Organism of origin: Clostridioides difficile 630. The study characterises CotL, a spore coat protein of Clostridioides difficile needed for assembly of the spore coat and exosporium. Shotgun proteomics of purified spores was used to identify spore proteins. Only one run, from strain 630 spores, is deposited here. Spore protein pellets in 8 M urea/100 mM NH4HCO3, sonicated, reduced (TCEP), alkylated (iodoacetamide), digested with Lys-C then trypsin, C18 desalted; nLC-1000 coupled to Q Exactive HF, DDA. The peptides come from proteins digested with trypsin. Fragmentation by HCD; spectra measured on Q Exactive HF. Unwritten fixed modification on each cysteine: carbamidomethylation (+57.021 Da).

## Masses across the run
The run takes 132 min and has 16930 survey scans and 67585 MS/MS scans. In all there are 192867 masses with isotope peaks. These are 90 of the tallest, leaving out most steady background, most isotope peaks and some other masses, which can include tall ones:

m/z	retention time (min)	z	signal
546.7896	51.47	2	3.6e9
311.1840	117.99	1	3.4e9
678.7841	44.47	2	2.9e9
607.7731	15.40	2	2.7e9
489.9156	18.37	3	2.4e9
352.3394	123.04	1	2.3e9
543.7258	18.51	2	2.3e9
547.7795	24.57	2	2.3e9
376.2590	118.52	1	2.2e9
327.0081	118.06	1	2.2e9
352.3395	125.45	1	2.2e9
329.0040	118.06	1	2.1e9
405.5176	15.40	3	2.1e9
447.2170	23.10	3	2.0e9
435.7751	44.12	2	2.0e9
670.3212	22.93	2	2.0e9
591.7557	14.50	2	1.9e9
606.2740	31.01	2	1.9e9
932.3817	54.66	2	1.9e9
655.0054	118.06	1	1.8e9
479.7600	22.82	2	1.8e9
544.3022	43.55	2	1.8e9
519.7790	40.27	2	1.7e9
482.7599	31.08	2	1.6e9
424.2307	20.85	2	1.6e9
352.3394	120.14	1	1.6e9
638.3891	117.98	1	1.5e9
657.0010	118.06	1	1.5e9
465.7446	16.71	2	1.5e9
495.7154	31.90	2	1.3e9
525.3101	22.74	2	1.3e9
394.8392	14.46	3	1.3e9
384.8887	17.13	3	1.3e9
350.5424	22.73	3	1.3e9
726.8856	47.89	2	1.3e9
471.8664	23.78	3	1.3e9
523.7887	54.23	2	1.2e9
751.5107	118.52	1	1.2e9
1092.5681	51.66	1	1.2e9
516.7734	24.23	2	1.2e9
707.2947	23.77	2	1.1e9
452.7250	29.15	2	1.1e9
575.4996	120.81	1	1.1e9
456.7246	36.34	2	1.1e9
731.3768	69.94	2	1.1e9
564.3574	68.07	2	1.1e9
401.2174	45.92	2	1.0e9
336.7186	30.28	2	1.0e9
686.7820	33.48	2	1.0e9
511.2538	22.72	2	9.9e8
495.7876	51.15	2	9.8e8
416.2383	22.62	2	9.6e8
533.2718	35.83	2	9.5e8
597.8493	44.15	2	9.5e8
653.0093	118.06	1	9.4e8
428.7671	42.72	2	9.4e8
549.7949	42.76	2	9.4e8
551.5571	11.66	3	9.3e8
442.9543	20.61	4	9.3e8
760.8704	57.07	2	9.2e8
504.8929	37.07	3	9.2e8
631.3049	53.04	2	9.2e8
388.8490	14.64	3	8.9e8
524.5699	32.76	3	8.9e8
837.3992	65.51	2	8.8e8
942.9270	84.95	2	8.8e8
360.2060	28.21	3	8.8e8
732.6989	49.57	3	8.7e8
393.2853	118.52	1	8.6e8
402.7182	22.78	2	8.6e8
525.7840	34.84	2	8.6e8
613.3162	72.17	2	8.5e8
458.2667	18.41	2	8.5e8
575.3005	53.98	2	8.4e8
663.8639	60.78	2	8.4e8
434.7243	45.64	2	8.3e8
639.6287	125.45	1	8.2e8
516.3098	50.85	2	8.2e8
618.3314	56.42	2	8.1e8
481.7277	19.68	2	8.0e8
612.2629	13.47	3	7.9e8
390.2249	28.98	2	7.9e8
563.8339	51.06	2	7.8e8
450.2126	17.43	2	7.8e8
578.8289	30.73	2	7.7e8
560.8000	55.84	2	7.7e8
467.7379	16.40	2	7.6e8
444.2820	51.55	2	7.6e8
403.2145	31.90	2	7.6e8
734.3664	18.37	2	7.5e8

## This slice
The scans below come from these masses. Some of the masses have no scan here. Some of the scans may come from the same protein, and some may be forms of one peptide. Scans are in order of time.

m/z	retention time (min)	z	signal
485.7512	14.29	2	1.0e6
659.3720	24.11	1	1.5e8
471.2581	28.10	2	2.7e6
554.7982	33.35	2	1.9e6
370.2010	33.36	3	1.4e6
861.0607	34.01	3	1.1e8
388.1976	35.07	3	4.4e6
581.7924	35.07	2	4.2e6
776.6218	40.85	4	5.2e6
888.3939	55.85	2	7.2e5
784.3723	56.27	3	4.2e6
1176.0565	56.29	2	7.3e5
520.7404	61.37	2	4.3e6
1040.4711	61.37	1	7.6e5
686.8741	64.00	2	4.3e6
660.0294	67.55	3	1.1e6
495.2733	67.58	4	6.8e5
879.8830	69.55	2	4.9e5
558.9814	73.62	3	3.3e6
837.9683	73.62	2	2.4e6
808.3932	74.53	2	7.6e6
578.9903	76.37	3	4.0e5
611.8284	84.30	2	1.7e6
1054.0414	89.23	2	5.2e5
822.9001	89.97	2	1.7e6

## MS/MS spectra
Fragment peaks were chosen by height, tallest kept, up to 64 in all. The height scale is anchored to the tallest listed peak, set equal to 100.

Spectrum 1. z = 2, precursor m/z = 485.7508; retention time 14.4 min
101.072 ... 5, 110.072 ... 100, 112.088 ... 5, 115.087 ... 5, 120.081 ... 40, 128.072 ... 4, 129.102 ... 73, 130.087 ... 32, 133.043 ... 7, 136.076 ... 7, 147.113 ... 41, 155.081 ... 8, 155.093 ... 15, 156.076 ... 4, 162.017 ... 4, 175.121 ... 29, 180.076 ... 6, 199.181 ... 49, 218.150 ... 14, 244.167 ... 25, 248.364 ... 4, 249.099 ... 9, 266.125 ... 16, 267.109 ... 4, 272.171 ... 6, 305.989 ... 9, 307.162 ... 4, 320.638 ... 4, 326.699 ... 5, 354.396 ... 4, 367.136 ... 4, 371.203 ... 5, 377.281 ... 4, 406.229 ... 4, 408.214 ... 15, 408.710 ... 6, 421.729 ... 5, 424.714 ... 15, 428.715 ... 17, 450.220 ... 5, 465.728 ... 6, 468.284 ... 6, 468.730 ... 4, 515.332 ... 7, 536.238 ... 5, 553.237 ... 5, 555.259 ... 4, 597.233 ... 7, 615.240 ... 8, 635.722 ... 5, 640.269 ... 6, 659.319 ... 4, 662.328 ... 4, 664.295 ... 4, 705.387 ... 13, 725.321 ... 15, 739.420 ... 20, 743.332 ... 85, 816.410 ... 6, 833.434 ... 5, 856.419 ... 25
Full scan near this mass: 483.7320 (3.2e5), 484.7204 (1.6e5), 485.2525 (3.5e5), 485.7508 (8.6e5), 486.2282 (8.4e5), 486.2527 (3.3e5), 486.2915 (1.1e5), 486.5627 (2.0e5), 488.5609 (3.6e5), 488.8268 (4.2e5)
Rank 1: HQSAESLAK 90%
Ion assignments:
  101.072 immonium Q
  110.072 immonium H
  129.102 y1-18
  130.087 y1-17
  147.113 y1
  218.150 y2
  249.099 b2-17
  266.125 b2
  320.638 b6^2
  408.214 y8-18^2
  408.710 y8-17^2
  553.237 b5
  640.269 b6
  816.410 y8-17
  833.434 y8

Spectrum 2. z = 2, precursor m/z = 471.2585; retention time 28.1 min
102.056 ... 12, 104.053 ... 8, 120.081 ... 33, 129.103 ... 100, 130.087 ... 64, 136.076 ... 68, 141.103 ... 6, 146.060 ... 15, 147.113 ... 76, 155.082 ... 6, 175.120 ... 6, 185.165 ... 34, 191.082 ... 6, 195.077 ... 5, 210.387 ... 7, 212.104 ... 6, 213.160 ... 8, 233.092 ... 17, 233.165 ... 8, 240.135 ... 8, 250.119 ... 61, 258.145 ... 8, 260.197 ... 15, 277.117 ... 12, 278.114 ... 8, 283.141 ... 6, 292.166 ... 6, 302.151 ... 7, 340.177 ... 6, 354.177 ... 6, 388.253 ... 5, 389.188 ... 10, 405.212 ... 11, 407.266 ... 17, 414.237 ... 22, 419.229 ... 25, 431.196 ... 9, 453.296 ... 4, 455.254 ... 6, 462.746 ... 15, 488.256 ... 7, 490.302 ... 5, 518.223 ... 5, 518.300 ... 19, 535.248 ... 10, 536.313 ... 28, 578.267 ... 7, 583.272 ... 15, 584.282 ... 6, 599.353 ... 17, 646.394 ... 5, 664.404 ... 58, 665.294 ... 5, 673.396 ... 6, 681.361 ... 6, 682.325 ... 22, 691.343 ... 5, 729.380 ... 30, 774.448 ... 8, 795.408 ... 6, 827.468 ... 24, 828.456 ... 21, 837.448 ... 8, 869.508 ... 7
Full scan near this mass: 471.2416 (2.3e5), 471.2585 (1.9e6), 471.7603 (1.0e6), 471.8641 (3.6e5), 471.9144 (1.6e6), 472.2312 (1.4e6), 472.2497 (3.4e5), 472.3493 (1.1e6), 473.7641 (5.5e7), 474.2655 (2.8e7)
Rank 1: NYKEFIK 99%
Ion assignments:
  102.056 immonium E
  120.081 immonium F
  129.103 y1-18
  130.087 y1-17
  136.076 immonium Y
  147.113 y1
  240.135 internal KE-18
  250.119 a2
  258.145 internal KE
  260.197 y2
  277.117 internal EF
  278.114 b2
  292.166 internal YK
  405.212 internal KEF
  407.266 y3
  414.237 y6^2
  462.746 prec-17^2
  518.223 b4-17
  518.300 y4-18
  535.248 b4
  536.313 y4
  646.394 y5-18
  664.404 y5
  665.294 b5-17
  682.325 b5
  795.408 b6
  827.468 y6

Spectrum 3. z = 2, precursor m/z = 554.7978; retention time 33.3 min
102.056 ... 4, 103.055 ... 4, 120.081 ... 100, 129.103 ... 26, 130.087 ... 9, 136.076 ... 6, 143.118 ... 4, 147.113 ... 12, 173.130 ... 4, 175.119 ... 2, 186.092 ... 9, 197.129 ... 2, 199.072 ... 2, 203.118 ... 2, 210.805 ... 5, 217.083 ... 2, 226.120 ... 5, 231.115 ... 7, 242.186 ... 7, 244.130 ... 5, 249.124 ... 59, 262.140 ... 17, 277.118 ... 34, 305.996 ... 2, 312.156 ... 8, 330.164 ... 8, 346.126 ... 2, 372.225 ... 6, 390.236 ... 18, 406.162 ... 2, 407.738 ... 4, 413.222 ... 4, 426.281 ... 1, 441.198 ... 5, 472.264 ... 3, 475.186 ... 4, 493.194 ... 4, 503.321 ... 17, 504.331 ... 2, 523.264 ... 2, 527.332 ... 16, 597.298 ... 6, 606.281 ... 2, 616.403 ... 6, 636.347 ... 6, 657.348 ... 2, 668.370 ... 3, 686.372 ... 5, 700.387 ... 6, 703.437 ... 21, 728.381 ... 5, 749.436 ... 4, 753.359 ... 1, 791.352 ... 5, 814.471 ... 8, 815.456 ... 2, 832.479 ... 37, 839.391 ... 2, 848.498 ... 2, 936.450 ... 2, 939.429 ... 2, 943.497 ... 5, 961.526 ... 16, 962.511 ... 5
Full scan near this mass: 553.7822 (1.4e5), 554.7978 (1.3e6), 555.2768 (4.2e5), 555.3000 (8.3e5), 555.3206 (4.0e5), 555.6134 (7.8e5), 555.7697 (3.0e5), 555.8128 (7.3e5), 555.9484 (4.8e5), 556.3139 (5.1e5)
Rank 1: FEESIIKDK 99%
Ion assignments:
  102.056 immonium E
  120.081 immonium F
  129.103 y1-18
  130.087 y1-17
  147.113 y1
  199.072 internal ES-18
  217.083 internal ES
  242.186 internal IK
  244.130 y2-18
  249.124 a2
  262.140 y2
  277.118 b2
  312.156 internal ESI-18
  330.164 internal ESI
  346.126 internal EES
  372.225 y3-18
  390.236 y3
  406.162 b3
  407.738 y7-18^2
  472.264 y8-18^2
  475.186 b4-18
  493.194 b4
  503.321 y4
  606.281 b5
  616.403 y5
  703.437 y6
  814.471 y7-18
  815.456 y7-17
  832.479 y7
  961.526 y8
Looks chimeric with: GPRPDIIVDK, charge 2, m/z 555.32; its peaks: b5 523.264, b6 636.347, b7 749.436, b8 848.498

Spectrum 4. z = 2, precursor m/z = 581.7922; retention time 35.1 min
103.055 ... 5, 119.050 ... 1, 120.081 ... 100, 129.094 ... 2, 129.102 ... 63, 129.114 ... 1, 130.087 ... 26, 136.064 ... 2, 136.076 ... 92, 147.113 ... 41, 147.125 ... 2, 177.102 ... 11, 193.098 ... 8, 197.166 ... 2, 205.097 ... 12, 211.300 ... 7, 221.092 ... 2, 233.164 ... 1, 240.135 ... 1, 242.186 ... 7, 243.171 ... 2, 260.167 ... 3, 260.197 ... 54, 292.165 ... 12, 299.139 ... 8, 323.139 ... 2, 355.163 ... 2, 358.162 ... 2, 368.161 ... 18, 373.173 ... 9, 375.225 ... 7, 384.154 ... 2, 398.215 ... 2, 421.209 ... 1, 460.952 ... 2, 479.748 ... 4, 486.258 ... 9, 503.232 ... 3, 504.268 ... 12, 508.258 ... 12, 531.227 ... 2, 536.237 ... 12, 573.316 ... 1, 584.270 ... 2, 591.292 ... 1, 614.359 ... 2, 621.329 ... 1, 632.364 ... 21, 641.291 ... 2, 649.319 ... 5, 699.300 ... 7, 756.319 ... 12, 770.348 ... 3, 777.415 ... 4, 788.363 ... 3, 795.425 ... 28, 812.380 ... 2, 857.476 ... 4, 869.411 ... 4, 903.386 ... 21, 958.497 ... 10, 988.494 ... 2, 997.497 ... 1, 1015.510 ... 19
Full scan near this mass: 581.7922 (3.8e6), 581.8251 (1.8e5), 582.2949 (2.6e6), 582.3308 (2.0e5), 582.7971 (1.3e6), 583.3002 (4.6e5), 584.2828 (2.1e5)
Rank 1: FGYYKEDLK 99%
Ion assignments:
  120.081 immonium F
  129.102 y1-18
  130.087 y1-17
  136.076 immonium Y
  147.113 y1
  177.102 a2
  193.098 internal GY-28
  205.097 b2
  221.092 internal GY
  242.186 y2-18
  243.171 y2-17
  260.197 y2
  292.165 internal YK
  355.163 internal KED-18
  358.162 internal EDL
  368.161 b3
  373.173 internal KED
  375.225 y3
  384.154 internal GYY
  398.215 y6^2
  421.209 internal YKE
  479.748 y7^2
  486.258 y4-18
  503.232 a4
  504.268 y4
  508.258 y8^2
  531.227 b4
  536.237 internal YKED
  584.270 internal YYKE
  632.364 y5
  770.348 b6-18
  777.415 y6-18
  788.363 b6
  795.425 y6
  903.386 b7
  958.497 y7
  997.497 y8-18
  1015.510 y8

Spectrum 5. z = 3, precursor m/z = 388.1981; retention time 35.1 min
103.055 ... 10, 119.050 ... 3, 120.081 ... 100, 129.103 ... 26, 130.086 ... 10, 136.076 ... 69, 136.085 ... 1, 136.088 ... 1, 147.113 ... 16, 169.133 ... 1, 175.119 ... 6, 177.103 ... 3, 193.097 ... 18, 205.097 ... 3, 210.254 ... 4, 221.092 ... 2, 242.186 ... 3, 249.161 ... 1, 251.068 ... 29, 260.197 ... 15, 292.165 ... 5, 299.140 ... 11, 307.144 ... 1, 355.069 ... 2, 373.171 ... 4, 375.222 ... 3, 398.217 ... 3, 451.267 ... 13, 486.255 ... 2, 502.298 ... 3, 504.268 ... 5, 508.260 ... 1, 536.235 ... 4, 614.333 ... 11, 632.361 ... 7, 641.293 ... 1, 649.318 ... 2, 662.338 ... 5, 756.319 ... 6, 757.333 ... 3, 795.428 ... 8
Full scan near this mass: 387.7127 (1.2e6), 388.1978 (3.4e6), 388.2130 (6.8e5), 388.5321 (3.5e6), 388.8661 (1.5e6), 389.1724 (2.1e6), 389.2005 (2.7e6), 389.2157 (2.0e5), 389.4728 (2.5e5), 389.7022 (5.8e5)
Same neutral mass as scan 4, in a different charge state and at about the same time. Shared peaks include scan 4's y1, y2, y3, y4, y5, y6, y6^2 and y8^2.
Rank 1: FGYYKEDLK 99%
Ion assignments:
  120.081 immonium F
  129.103 y1-18
  130.086 y1-17
  136.076 immonium Y
  147.113 y1
  177.103 a2
  193.097 internal GY-28
  205.097 b2
  221.092 internal GY
  242.186 y2-18
  260.197 y2
  292.165 internal YK
  373.171 internal KED
  375.222 y3
  398.217 y6^2
  486.255 y4-18
  504.268 y4
  508.260 y8^2
  536.235 internal YKED
  632.361 y5
  795.428 y6

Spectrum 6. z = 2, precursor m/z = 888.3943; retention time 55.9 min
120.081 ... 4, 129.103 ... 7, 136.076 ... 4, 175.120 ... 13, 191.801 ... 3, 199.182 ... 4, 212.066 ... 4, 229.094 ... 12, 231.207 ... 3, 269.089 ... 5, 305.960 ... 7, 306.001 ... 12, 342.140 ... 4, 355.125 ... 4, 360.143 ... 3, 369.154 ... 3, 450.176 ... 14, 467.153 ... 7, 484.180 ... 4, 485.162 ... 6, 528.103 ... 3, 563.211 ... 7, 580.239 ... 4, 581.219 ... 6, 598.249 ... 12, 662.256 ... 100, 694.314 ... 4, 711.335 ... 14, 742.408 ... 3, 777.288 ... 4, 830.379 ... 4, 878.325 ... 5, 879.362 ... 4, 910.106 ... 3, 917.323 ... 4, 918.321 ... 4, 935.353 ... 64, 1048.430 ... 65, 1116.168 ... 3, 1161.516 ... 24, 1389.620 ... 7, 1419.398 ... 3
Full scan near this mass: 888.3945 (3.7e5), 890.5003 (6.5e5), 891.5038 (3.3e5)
Rank 1: NNGTDLIIGTDPDCDR 99%
Ion assignments:
  175.120 y1
  212.066 b2-17
  229.094 b2
  269.089 b3-17
  369.154 b4-18
  450.176 y3
  484.180 b5-18
  485.162 b5-17
  598.249 b6-17
  662.256 y5
  711.335 b7-17
  777.288 y6
  878.325 y7
  918.321 y8-17
  935.353 y8
  1048.430 y9
  1161.516 y10
  1389.620 y12

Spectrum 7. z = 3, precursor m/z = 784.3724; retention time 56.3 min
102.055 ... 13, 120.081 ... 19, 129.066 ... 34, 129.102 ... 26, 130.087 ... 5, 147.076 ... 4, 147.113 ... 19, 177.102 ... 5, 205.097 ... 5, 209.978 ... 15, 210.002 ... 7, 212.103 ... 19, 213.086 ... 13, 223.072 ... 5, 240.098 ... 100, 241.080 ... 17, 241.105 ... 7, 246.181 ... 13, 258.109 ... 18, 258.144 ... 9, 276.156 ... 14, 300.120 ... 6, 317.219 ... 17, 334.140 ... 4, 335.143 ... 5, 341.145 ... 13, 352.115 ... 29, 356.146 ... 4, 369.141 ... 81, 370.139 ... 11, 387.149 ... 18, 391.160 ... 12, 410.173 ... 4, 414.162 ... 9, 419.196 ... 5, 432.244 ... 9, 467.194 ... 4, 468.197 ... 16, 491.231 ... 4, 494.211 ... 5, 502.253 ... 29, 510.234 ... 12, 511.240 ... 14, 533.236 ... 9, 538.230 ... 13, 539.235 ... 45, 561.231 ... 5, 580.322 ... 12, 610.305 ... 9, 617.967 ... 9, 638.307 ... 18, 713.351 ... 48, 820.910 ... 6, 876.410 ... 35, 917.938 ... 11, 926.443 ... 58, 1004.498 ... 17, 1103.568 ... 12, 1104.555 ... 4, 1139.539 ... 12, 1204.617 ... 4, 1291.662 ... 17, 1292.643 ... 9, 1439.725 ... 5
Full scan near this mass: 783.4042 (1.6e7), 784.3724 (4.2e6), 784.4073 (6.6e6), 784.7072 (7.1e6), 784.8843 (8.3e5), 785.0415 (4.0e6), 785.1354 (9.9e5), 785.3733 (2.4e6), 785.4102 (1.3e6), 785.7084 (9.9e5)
Rank 1: EQELPDSNFSTVKYPNPEEK 99%
Ion assignments:
  102.055 a1
  120.081 immonium F
  129.102 y1-18
  130.087 y1-17
  147.113 y1
  212.103 internal PN
  213.086 internal PD
  240.098 b2-18
  241.080 b2-17
  258.109 b2
  258.144 y2-18
  276.156 y2
  300.120 internal PDS
  341.145 internal NPE
  356.146 internal PEE
  369.141 b3-18
  387.149 b3
  414.162 internal PDSN
  502.253 y4
  561.231 internal PDSNF
  713.351 y6
  876.410 y7
  917.938 y16-17^2
  926.443 y16^2
  1004.498 y8
  1103.568 y9
  1204.617 y10
  1291.662 y11

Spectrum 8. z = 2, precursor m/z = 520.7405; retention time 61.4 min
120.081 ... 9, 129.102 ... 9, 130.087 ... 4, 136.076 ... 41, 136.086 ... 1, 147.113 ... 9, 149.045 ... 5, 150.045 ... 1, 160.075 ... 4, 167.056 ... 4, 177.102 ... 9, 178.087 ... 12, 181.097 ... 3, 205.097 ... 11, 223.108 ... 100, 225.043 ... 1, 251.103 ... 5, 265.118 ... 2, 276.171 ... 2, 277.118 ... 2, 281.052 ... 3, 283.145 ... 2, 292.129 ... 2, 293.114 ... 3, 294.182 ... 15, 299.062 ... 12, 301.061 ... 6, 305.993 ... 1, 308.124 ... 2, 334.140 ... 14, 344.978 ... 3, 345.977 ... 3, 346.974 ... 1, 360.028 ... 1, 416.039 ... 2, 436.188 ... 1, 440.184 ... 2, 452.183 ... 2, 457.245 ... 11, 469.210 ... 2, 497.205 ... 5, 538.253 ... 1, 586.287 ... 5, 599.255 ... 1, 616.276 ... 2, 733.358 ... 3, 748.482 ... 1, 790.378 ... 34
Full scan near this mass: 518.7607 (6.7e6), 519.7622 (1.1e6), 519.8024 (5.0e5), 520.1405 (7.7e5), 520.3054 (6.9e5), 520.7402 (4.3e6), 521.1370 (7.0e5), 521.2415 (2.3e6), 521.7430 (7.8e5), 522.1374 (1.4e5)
Rank 1: SYGFEYFK 99%
Ion assignments:
  120.081 immonium F
  129.102 y1-18
  130.087 y1-17
  136.076 immonium Y
  147.113 y1
  177.102 internal GF-28
  205.097 internal GF
  223.108 a2
  251.103 b2
  265.118 internal EY-28
  276.171 y2-18
  277.118 internal FE
  293.114 internal EY
  294.182 y2
  308.124 b3
  334.140 internal GFE
  440.184 internal FEY
  457.245 y3
  497.205 internal YGFE
  586.287 y4
  733.358 y5
  790.378 y6

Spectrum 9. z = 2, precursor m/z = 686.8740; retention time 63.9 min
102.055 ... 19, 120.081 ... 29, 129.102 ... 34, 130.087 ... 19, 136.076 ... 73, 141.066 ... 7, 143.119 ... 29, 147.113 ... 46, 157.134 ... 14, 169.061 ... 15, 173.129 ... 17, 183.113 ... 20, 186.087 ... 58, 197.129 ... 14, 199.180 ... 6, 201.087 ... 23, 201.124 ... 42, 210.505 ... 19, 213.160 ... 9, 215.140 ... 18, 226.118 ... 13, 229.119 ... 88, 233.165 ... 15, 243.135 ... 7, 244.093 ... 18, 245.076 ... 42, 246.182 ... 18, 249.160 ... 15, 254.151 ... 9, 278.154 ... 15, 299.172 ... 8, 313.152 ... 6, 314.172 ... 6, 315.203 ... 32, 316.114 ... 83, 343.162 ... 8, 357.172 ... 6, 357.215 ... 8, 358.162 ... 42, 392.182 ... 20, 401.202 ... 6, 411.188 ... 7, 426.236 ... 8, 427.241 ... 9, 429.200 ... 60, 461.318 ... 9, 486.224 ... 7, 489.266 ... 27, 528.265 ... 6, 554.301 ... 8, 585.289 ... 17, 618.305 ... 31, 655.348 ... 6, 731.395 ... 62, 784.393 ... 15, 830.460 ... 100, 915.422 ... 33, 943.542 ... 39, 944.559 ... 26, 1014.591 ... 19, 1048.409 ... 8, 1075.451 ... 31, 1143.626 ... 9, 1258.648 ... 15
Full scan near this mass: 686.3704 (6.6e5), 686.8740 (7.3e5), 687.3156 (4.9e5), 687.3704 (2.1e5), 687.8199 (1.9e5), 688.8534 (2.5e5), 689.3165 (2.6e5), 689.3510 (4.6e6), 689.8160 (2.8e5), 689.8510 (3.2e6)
Rank 1: IDEAIVLENEVK isolated at M+1 99%
Ion assignments:
  102.055 immonium E
  129.102 y1-18
  130.087 y1-17
  147.113 y1
  201.087 internal EA
  201.124 a2
  213.160 internal IV
  215.140 internal LE-28
  229.119 b2
  243.135 internal LE
  244.093 internal EN
  245.076 internal DE
  246.182 y2
  314.172 internal EAI
  316.114 internal DEA
  343.162 internal NEV
  357.215 y3-18
  358.162 b3
  401.202 a4
  411.188 b4-18
  429.200 b4
  489.266 y4
  618.305 y5
  731.395 y6
  830.460 y7
  943.542 y8
  1014.591 y9
  1143.626 y10
  1258.648 y11

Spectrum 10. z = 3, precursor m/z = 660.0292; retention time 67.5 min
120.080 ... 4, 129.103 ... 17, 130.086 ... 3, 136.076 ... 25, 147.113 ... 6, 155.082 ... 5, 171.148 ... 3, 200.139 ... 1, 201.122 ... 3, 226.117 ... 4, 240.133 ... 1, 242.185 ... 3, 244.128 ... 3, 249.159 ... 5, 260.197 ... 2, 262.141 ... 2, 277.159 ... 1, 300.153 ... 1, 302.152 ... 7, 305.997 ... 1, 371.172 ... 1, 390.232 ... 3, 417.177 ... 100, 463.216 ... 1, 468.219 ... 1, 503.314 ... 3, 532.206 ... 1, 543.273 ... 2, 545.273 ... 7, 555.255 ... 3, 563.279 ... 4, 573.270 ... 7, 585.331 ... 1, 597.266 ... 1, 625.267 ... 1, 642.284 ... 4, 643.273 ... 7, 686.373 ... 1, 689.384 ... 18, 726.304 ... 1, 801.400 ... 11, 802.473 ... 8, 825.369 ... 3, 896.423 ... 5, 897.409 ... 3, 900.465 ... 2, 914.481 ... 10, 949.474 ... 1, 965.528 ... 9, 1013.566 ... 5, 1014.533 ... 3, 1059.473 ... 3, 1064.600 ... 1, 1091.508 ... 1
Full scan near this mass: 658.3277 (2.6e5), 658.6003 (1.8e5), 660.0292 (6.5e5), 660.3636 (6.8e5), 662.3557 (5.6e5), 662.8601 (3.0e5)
Rank 1: ISEKDIDIVYIGEIKDK 99%
Ion assignments:
  129.103 y1-18
  130.086 y1-17
  136.076 immonium Y
  147.113 y1
  201.122 b2
  244.128 y2-18
  262.141 y2
  300.153 internal IGE
  390.232 y3
  463.216 internal YIGE
  503.314 y4
  686.373 b6
  689.384 y6
  801.400 b7
  802.473 y7
  914.481 b8
  965.528 y8
  1013.566 b9
  1064.600 y9

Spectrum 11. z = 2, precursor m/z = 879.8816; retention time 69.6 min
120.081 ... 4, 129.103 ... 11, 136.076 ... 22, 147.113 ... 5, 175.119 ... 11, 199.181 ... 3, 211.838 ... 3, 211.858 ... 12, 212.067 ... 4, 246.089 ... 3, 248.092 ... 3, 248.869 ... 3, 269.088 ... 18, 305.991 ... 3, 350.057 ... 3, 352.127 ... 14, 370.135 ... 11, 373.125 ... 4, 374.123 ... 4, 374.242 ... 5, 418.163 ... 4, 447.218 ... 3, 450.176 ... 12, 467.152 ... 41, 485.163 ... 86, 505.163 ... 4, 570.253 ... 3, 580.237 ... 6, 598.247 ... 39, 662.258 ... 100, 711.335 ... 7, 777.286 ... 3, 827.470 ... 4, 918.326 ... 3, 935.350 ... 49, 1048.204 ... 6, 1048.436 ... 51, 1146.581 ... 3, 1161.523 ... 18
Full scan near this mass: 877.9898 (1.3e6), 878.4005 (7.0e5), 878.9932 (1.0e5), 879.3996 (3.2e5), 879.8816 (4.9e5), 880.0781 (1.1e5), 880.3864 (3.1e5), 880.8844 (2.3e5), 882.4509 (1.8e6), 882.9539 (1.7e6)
Rank 1: N[-17.0265]NGTDLIIGTDPDCDR 35%; else NN[-17.0265]GTDLIIGTDPDCDR 35%
Ion assignments for the first candidate:
  175.119 y1
  212.067 b2
  269.088 b3
  352.127 b4-18
  370.135 b4
  450.176 y3
  467.152 b5-18
  485.163 b5
  570.253 a6
  580.237 b6-18
  598.247 b6
  662.258 y5
  711.335 b7
  777.286 y6
  918.326 y8-17
  935.350 y8
  1048.436 y9
  1161.523 y10

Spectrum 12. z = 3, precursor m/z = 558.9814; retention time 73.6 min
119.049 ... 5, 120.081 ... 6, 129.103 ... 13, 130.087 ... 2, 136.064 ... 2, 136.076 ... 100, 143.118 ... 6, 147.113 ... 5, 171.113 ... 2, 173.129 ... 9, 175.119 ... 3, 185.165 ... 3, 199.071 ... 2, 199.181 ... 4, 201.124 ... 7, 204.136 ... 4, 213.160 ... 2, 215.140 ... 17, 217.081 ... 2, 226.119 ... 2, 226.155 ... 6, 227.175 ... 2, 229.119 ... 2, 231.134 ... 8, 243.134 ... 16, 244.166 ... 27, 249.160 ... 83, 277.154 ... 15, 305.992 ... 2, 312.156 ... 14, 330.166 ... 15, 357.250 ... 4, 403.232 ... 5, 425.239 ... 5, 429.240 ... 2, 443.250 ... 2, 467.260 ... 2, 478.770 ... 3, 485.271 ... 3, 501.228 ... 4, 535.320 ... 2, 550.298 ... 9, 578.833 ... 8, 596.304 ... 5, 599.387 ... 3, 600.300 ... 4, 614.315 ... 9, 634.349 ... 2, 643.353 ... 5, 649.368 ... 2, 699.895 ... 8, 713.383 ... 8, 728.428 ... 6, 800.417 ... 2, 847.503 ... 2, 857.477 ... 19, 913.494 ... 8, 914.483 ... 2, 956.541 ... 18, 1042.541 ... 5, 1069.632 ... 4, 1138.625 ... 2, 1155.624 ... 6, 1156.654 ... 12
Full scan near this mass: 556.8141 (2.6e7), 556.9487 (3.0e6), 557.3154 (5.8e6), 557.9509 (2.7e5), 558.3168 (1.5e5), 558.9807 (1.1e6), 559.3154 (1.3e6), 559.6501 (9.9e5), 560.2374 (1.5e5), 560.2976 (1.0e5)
Rank 1: YILESLVEENKLPK 99%
Ion assignments:
  129.103 y1-18
  130.087 y1-17
  136.076 immonium Y
  147.113 y1
  173.129 internal SL-28
  185.165 internal LV-28
  199.071 internal ES-18
  199.181 internal IL-28
  201.124 internal SL
  213.160 internal LV
  215.140 internal LE-28
  217.081 internal ES
  226.155 y2-18
  227.175 internal IL
  229.119 internal VE
  243.134 internal LE
  244.166 y2
  249.160 a2
  277.154 b2
  312.156 internal LES-18
  330.166 internal LES
  357.250 y3
  429.240 y7^2
  443.250 internal ILES
  478.770 y8^2
  485.271 internal ENKL
  501.228 internal EENK
  535.320 y9^2
  578.833 y10^2
  599.387 y5
  634.349 y11-18^2
  643.353 y11^2
  699.895 y12^2
  728.428 y6
  857.477 y7
  956.541 y8
  1069.632 y9
  1156.654 y10

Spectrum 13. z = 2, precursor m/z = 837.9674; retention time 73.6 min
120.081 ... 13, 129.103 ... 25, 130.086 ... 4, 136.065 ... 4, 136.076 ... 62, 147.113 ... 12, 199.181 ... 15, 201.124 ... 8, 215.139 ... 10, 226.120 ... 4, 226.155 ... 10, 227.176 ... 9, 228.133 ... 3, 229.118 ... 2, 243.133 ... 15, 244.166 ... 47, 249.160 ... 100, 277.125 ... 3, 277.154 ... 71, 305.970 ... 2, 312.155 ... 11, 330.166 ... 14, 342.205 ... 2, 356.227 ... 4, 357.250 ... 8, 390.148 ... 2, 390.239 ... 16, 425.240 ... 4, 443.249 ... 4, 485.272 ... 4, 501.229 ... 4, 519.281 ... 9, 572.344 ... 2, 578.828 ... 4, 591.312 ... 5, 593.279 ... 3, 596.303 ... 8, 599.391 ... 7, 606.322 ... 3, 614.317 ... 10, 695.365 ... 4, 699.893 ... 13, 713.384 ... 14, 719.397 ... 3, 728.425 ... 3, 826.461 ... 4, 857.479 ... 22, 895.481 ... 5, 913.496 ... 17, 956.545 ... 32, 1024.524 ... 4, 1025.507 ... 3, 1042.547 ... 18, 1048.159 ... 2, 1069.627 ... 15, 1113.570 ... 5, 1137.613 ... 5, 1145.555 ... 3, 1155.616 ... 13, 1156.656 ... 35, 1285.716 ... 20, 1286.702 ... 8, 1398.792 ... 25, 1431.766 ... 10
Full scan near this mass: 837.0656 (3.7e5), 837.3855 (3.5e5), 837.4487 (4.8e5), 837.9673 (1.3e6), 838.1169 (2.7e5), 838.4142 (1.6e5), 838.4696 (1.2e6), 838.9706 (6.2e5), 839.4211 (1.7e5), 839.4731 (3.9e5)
Same neutral mass as scan 12, at another charge and at about the same time. The peaks in common include scan 12's y5, y6, y7, y8, y9, y10, y10^2 and y12^2.
Rank 1: YILESLVEENKLPK 99%
Ion assignments:
  129.103 y1-18
  130.086 y1-17
  136.076 immonium Y
  147.113 y1
  199.181 internal IL-28
  201.124 internal SL
  215.139 internal LE-28
  226.155 y2-18
  227.176 internal IL
  229.118 internal VE
  243.133 internal LE
  244.166 y2
  249.160 a2
  277.154 b2
  312.155 internal LES-18
  330.166 internal LES
  342.205 internal LVE
  356.227 internal NKL
  357.250 y3
  390.239 b3
  443.249 internal ILES
  485.272 internal ENKL
  501.229 internal EENK
  519.281 b4
  578.828 y10^2
  599.391 y5
  606.322 b5
  699.893 y12^2
  719.397 b6
  728.425 y6
  857.479 y7
  956.545 y8
  1069.627 y9
  1156.656 y10
  1285.716 y11
  1398.792 y12
  1431.766 b12

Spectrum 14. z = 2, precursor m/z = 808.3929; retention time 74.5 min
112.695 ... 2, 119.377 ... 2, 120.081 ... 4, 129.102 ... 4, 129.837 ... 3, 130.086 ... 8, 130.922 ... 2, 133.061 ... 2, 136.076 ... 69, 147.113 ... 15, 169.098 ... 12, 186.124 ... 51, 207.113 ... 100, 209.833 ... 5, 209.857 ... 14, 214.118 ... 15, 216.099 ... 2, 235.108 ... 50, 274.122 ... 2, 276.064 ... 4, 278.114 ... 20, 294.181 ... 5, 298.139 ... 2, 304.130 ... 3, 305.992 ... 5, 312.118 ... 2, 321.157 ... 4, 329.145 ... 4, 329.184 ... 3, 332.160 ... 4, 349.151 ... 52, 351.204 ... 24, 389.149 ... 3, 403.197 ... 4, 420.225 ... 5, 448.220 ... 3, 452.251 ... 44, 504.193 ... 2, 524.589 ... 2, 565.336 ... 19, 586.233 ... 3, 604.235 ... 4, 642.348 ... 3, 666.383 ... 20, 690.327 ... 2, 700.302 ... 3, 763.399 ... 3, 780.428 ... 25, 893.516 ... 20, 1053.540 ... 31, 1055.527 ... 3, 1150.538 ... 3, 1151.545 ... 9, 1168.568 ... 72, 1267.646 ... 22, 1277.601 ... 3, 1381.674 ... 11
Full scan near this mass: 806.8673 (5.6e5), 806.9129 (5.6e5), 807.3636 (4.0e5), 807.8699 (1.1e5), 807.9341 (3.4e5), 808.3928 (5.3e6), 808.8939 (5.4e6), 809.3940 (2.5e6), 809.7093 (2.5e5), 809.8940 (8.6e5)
Rank 1: AYNVDCLNTLTGFK 99%
Ion assignments:
  120.081 immonium F
  129.102 y1-18
  130.086 y1-17
  136.076 immonium Y
  147.113 y1
  186.124 internal NV-28
  207.113 a2
  214.118 internal NV
  216.099 internal NT
  235.108 b2
  274.122 internal CL
  276.064 internal DC
  278.114 internal YN
  294.181 y2
  321.157 a3
  329.145 internal NVD
  329.184 internal LNT
  349.151 b3
  351.204 y3
  389.149 internal DCL
  420.225 a4
  448.220 b4
  452.251 y4
  565.336 y5
  666.383 y6
  763.399 y7-17
  780.428 y7
  893.516 y8
  1053.540 y9
  1151.545 y10-17
  1168.568 y10
  1267.646 y11
  1381.674 y12

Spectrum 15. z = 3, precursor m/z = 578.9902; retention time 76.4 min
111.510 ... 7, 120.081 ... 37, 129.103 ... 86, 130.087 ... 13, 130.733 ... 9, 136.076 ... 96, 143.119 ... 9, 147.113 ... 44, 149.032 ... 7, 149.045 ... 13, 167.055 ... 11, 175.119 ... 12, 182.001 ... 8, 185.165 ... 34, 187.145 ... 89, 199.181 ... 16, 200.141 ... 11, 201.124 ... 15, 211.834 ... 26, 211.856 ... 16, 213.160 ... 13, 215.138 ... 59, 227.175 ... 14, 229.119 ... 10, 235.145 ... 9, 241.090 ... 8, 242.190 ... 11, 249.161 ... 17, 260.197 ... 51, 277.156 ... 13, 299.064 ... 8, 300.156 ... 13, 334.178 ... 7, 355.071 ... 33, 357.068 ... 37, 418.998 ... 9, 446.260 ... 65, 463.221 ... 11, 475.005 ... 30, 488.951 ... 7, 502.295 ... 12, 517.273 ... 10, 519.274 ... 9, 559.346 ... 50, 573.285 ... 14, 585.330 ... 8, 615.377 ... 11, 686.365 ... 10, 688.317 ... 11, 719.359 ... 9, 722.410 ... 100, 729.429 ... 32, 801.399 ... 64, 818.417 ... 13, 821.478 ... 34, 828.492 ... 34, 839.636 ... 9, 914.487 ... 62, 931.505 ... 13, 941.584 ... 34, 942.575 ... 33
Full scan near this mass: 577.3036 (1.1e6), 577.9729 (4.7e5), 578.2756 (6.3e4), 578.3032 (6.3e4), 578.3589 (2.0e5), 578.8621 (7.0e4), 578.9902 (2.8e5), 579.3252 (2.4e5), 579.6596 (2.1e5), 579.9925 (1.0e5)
Compared with scan 10, the neutral mass is about 243.12 Da lighter. Recurring here: scan 10's b2, b7, b8 and y1. Moved by the same mass: that scan's y4 to 260.197 (y2 here), y6 to 446.260 (y4 here), y7 to 559.346 (y5 here), y8 to 722.410 (y6 here), y9 to 821.478 (y7 here).
Rank 1: ISEKDIDIVYIGEIK 99%
Ion assignments:
  129.103 y1-18
  130.087 y1-17
  136.076 immonium Y
  147.113 y1
  201.124 b2
  260.197 y2
  300.156 internal IGE
  334.178 internal YIG
  446.260 y4
  463.221 internal YIGE
  559.346 y5
  573.285 b5
  722.410 y6
  801.399 b7
  821.478 y7
  914.487 b8

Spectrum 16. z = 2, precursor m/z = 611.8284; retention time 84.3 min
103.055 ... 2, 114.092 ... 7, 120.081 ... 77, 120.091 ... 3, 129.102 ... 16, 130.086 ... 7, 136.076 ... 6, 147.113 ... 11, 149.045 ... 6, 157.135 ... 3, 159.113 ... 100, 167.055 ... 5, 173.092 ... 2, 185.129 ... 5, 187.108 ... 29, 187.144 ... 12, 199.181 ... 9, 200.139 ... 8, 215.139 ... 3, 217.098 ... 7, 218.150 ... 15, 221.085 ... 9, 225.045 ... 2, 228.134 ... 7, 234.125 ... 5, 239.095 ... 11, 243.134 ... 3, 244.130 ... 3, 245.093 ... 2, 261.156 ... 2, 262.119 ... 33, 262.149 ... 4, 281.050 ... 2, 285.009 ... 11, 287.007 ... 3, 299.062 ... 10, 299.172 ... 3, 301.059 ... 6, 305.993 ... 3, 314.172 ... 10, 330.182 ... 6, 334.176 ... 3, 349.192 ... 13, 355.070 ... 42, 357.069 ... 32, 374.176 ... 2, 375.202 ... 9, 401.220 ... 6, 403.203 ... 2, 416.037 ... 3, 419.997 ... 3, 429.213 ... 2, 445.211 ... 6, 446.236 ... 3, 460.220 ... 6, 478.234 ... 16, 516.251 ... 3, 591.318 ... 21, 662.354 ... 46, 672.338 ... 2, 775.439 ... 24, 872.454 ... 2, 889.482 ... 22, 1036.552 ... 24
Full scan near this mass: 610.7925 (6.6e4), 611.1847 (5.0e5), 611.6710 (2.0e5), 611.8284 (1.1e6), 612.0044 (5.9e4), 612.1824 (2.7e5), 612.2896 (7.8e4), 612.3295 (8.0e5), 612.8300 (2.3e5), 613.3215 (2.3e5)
Rank 1: SVFNIAIEMAK 99%
Ion assignments:
  120.081 immonium F
  129.102 y1-18
  130.086 y1-17
  147.113 y1
  157.135 internal IA-28
  159.113 a2
  185.129 internal IA
  187.108 b2
  200.139 y2-18
  215.139 internal IE-28
  218.150 y2
  228.134 internal NI
  234.125 internal FN-28
  243.134 internal IE
  262.119 internal FN
  299.172 internal NIA
  314.172 internal AIE
  334.176 b3
  349.192 y3
  374.176 internal IEM
  375.202 internal FNI
  445.211 internal AIEM
  460.220 y4-18
  478.234 y4
  591.318 y5
  662.354 y6
  775.439 y7
  872.454 y8-17
  889.482 y8
  1036.552 y9

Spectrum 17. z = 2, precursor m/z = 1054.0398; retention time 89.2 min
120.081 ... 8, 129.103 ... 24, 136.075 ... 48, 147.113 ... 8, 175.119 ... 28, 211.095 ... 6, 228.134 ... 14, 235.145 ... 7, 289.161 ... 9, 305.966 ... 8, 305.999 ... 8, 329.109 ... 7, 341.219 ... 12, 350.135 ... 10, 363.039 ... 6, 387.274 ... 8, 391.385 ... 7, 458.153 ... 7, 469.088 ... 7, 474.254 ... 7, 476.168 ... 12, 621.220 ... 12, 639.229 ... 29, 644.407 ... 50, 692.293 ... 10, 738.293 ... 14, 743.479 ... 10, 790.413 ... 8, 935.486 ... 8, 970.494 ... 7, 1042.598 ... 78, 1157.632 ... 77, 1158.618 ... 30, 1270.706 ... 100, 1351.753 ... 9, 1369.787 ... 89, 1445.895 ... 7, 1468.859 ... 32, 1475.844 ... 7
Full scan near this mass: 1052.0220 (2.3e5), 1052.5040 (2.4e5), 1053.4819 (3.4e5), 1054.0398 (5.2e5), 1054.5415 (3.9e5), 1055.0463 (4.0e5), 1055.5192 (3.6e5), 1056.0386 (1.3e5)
Rank 1: DSSGEYVVLN[+0.9840]GNQVGSLLVR 99%
Ion assignments:
  136.075 immonium Y
  175.119 y1
  228.134 internal QV
  329.109 b4-18
  350.135 internal GEY
  387.274 y3
  458.153 b5-18
  476.168 b5
  621.220 b6-18
  639.229 b6
  644.407 y6
  738.293 b7
  743.479 y7
  1042.598 y10
  1157.632 y11
  1270.706 y12
  1351.753 y13-18
  1369.787 y13
  1468.859 y14

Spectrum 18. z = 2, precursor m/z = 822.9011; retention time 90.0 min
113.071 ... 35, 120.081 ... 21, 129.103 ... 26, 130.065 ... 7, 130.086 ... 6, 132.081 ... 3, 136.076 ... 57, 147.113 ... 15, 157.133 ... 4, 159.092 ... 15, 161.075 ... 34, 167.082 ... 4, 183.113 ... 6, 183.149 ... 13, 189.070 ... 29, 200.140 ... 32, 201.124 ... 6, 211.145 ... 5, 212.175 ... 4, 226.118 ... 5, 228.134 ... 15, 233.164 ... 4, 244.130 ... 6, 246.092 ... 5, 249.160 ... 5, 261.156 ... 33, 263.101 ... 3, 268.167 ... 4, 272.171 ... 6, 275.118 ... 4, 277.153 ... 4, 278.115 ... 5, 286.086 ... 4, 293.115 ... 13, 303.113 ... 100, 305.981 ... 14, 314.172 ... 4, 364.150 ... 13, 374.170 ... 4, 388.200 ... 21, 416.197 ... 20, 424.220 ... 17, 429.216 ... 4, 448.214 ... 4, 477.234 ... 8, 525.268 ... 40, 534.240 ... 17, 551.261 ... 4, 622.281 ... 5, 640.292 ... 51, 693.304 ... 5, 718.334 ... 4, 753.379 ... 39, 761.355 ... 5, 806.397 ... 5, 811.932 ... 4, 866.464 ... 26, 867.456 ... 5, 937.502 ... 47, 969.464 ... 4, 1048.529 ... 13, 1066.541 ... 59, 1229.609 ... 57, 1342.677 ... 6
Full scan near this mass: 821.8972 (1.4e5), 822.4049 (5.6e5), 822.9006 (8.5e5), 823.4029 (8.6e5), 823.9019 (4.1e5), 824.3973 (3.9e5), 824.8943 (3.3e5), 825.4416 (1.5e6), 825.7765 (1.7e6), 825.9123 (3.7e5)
Rank 1: GMNLYEALIDTYNK 50%; else GMNLYEALLDTYNK 50%
Ion assignments for the first candidate:
  129.103 y1-18
  130.086 y1-17
  136.076 immonium Y
  147.113 y1
  161.075 a2
  189.070 b2
  200.140 internal NL-28
  228.134 internal NL
  244.130 y2-17
  246.092 internal MN
  249.160 internal LY-28
  261.156 y2
  275.118 a3
  277.153 internal LY
  278.115 internal YN
  286.086 b3-17
  293.115 internal YE
  303.113 b3
  314.172 internal EAL
  364.150 internal YEA
  388.200 a4
  416.197 b4
  424.220 y3
  477.234 internal LYEA
  525.268 y4
  622.281 y5-18
  640.292 y5
  753.379 y6
  866.464 y7
  937.502 y8
  1048.529 y9-18
  1066.541 y9
  1229.609 y10

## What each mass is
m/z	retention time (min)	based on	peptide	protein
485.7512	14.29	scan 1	HQSAESLAK	Phage protein (Q18AH7)
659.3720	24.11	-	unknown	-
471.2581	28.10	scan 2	NYKEFIK	Phage protein (Q18AH7)
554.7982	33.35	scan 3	FEESIIKDK	Phage protein (Q18AH7)
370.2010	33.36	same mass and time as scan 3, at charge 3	FEESIIKDK	Phage protein (Q18AH7)
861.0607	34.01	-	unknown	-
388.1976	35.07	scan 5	FGYYKEDLK	pgmA
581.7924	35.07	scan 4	FGYYKEDLK	pgmA
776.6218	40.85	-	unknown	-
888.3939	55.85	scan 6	NNGTDLIIGTDPDCDR	pgmA
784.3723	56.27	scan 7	EQELPDSNFSTVKYPNPEEK	pgmA
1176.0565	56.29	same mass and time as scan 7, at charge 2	EQELPDSNFSTVKYPNPEEK	pgmA
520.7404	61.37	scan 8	SYGFEYFK	Phage protein (Q18AH7)
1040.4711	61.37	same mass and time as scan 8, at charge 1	SYGFEYFK	Phage protein (Q18AH7)
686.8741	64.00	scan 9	IDEAIVLENEVK isolated at M+1	Phage protein (Q18AH7)
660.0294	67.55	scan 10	ISEKDIDIVYIGEIKDK	Phage protein (Q18AH7)
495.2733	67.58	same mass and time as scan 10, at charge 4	ISEKDIDIVYIGEIKDK	Phage protein (Q18AH7)
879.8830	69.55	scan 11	N[-17.0265]NGTDLIIGTDPDCDR (only a guess)	pgmA, if the peptide is right
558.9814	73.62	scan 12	YILESLVEENKLPK	pgmA
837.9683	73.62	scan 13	YILESLVEENKLPK	pgmA
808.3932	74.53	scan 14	AYNVDCLNTLTGFK	pgmA
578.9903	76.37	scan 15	ISEKDIDIVYIGEIK	Phage protein (Q18AH7)
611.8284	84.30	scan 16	SVFNIAIEMAK	pgmA
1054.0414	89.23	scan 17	DSSGEYVVLN[+0.9840]GNQVGSLLVR	pgmA
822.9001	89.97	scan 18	GMNLYEALIDTYNK (I or L uncertain)	pgmA

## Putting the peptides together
- Scans 1, 2, 3, 8, 9, 10 and 15: 7 peptides of Phage protein (CD630_09770, Q18AH7). These scans cover residues 16-24, 62-77, 117-145 and 213-220 of its 234 residues.
- Scans 4, 5, 6, 7, 12, 13, 14, 16, 17 and 18: 8 peptides of Phosphoglucomutase (pgmA, Q183L5). These scans cover residues 265-311, 318-351, 372-385 and 441-463 of its 568 residues. Scan 11 may belong here too.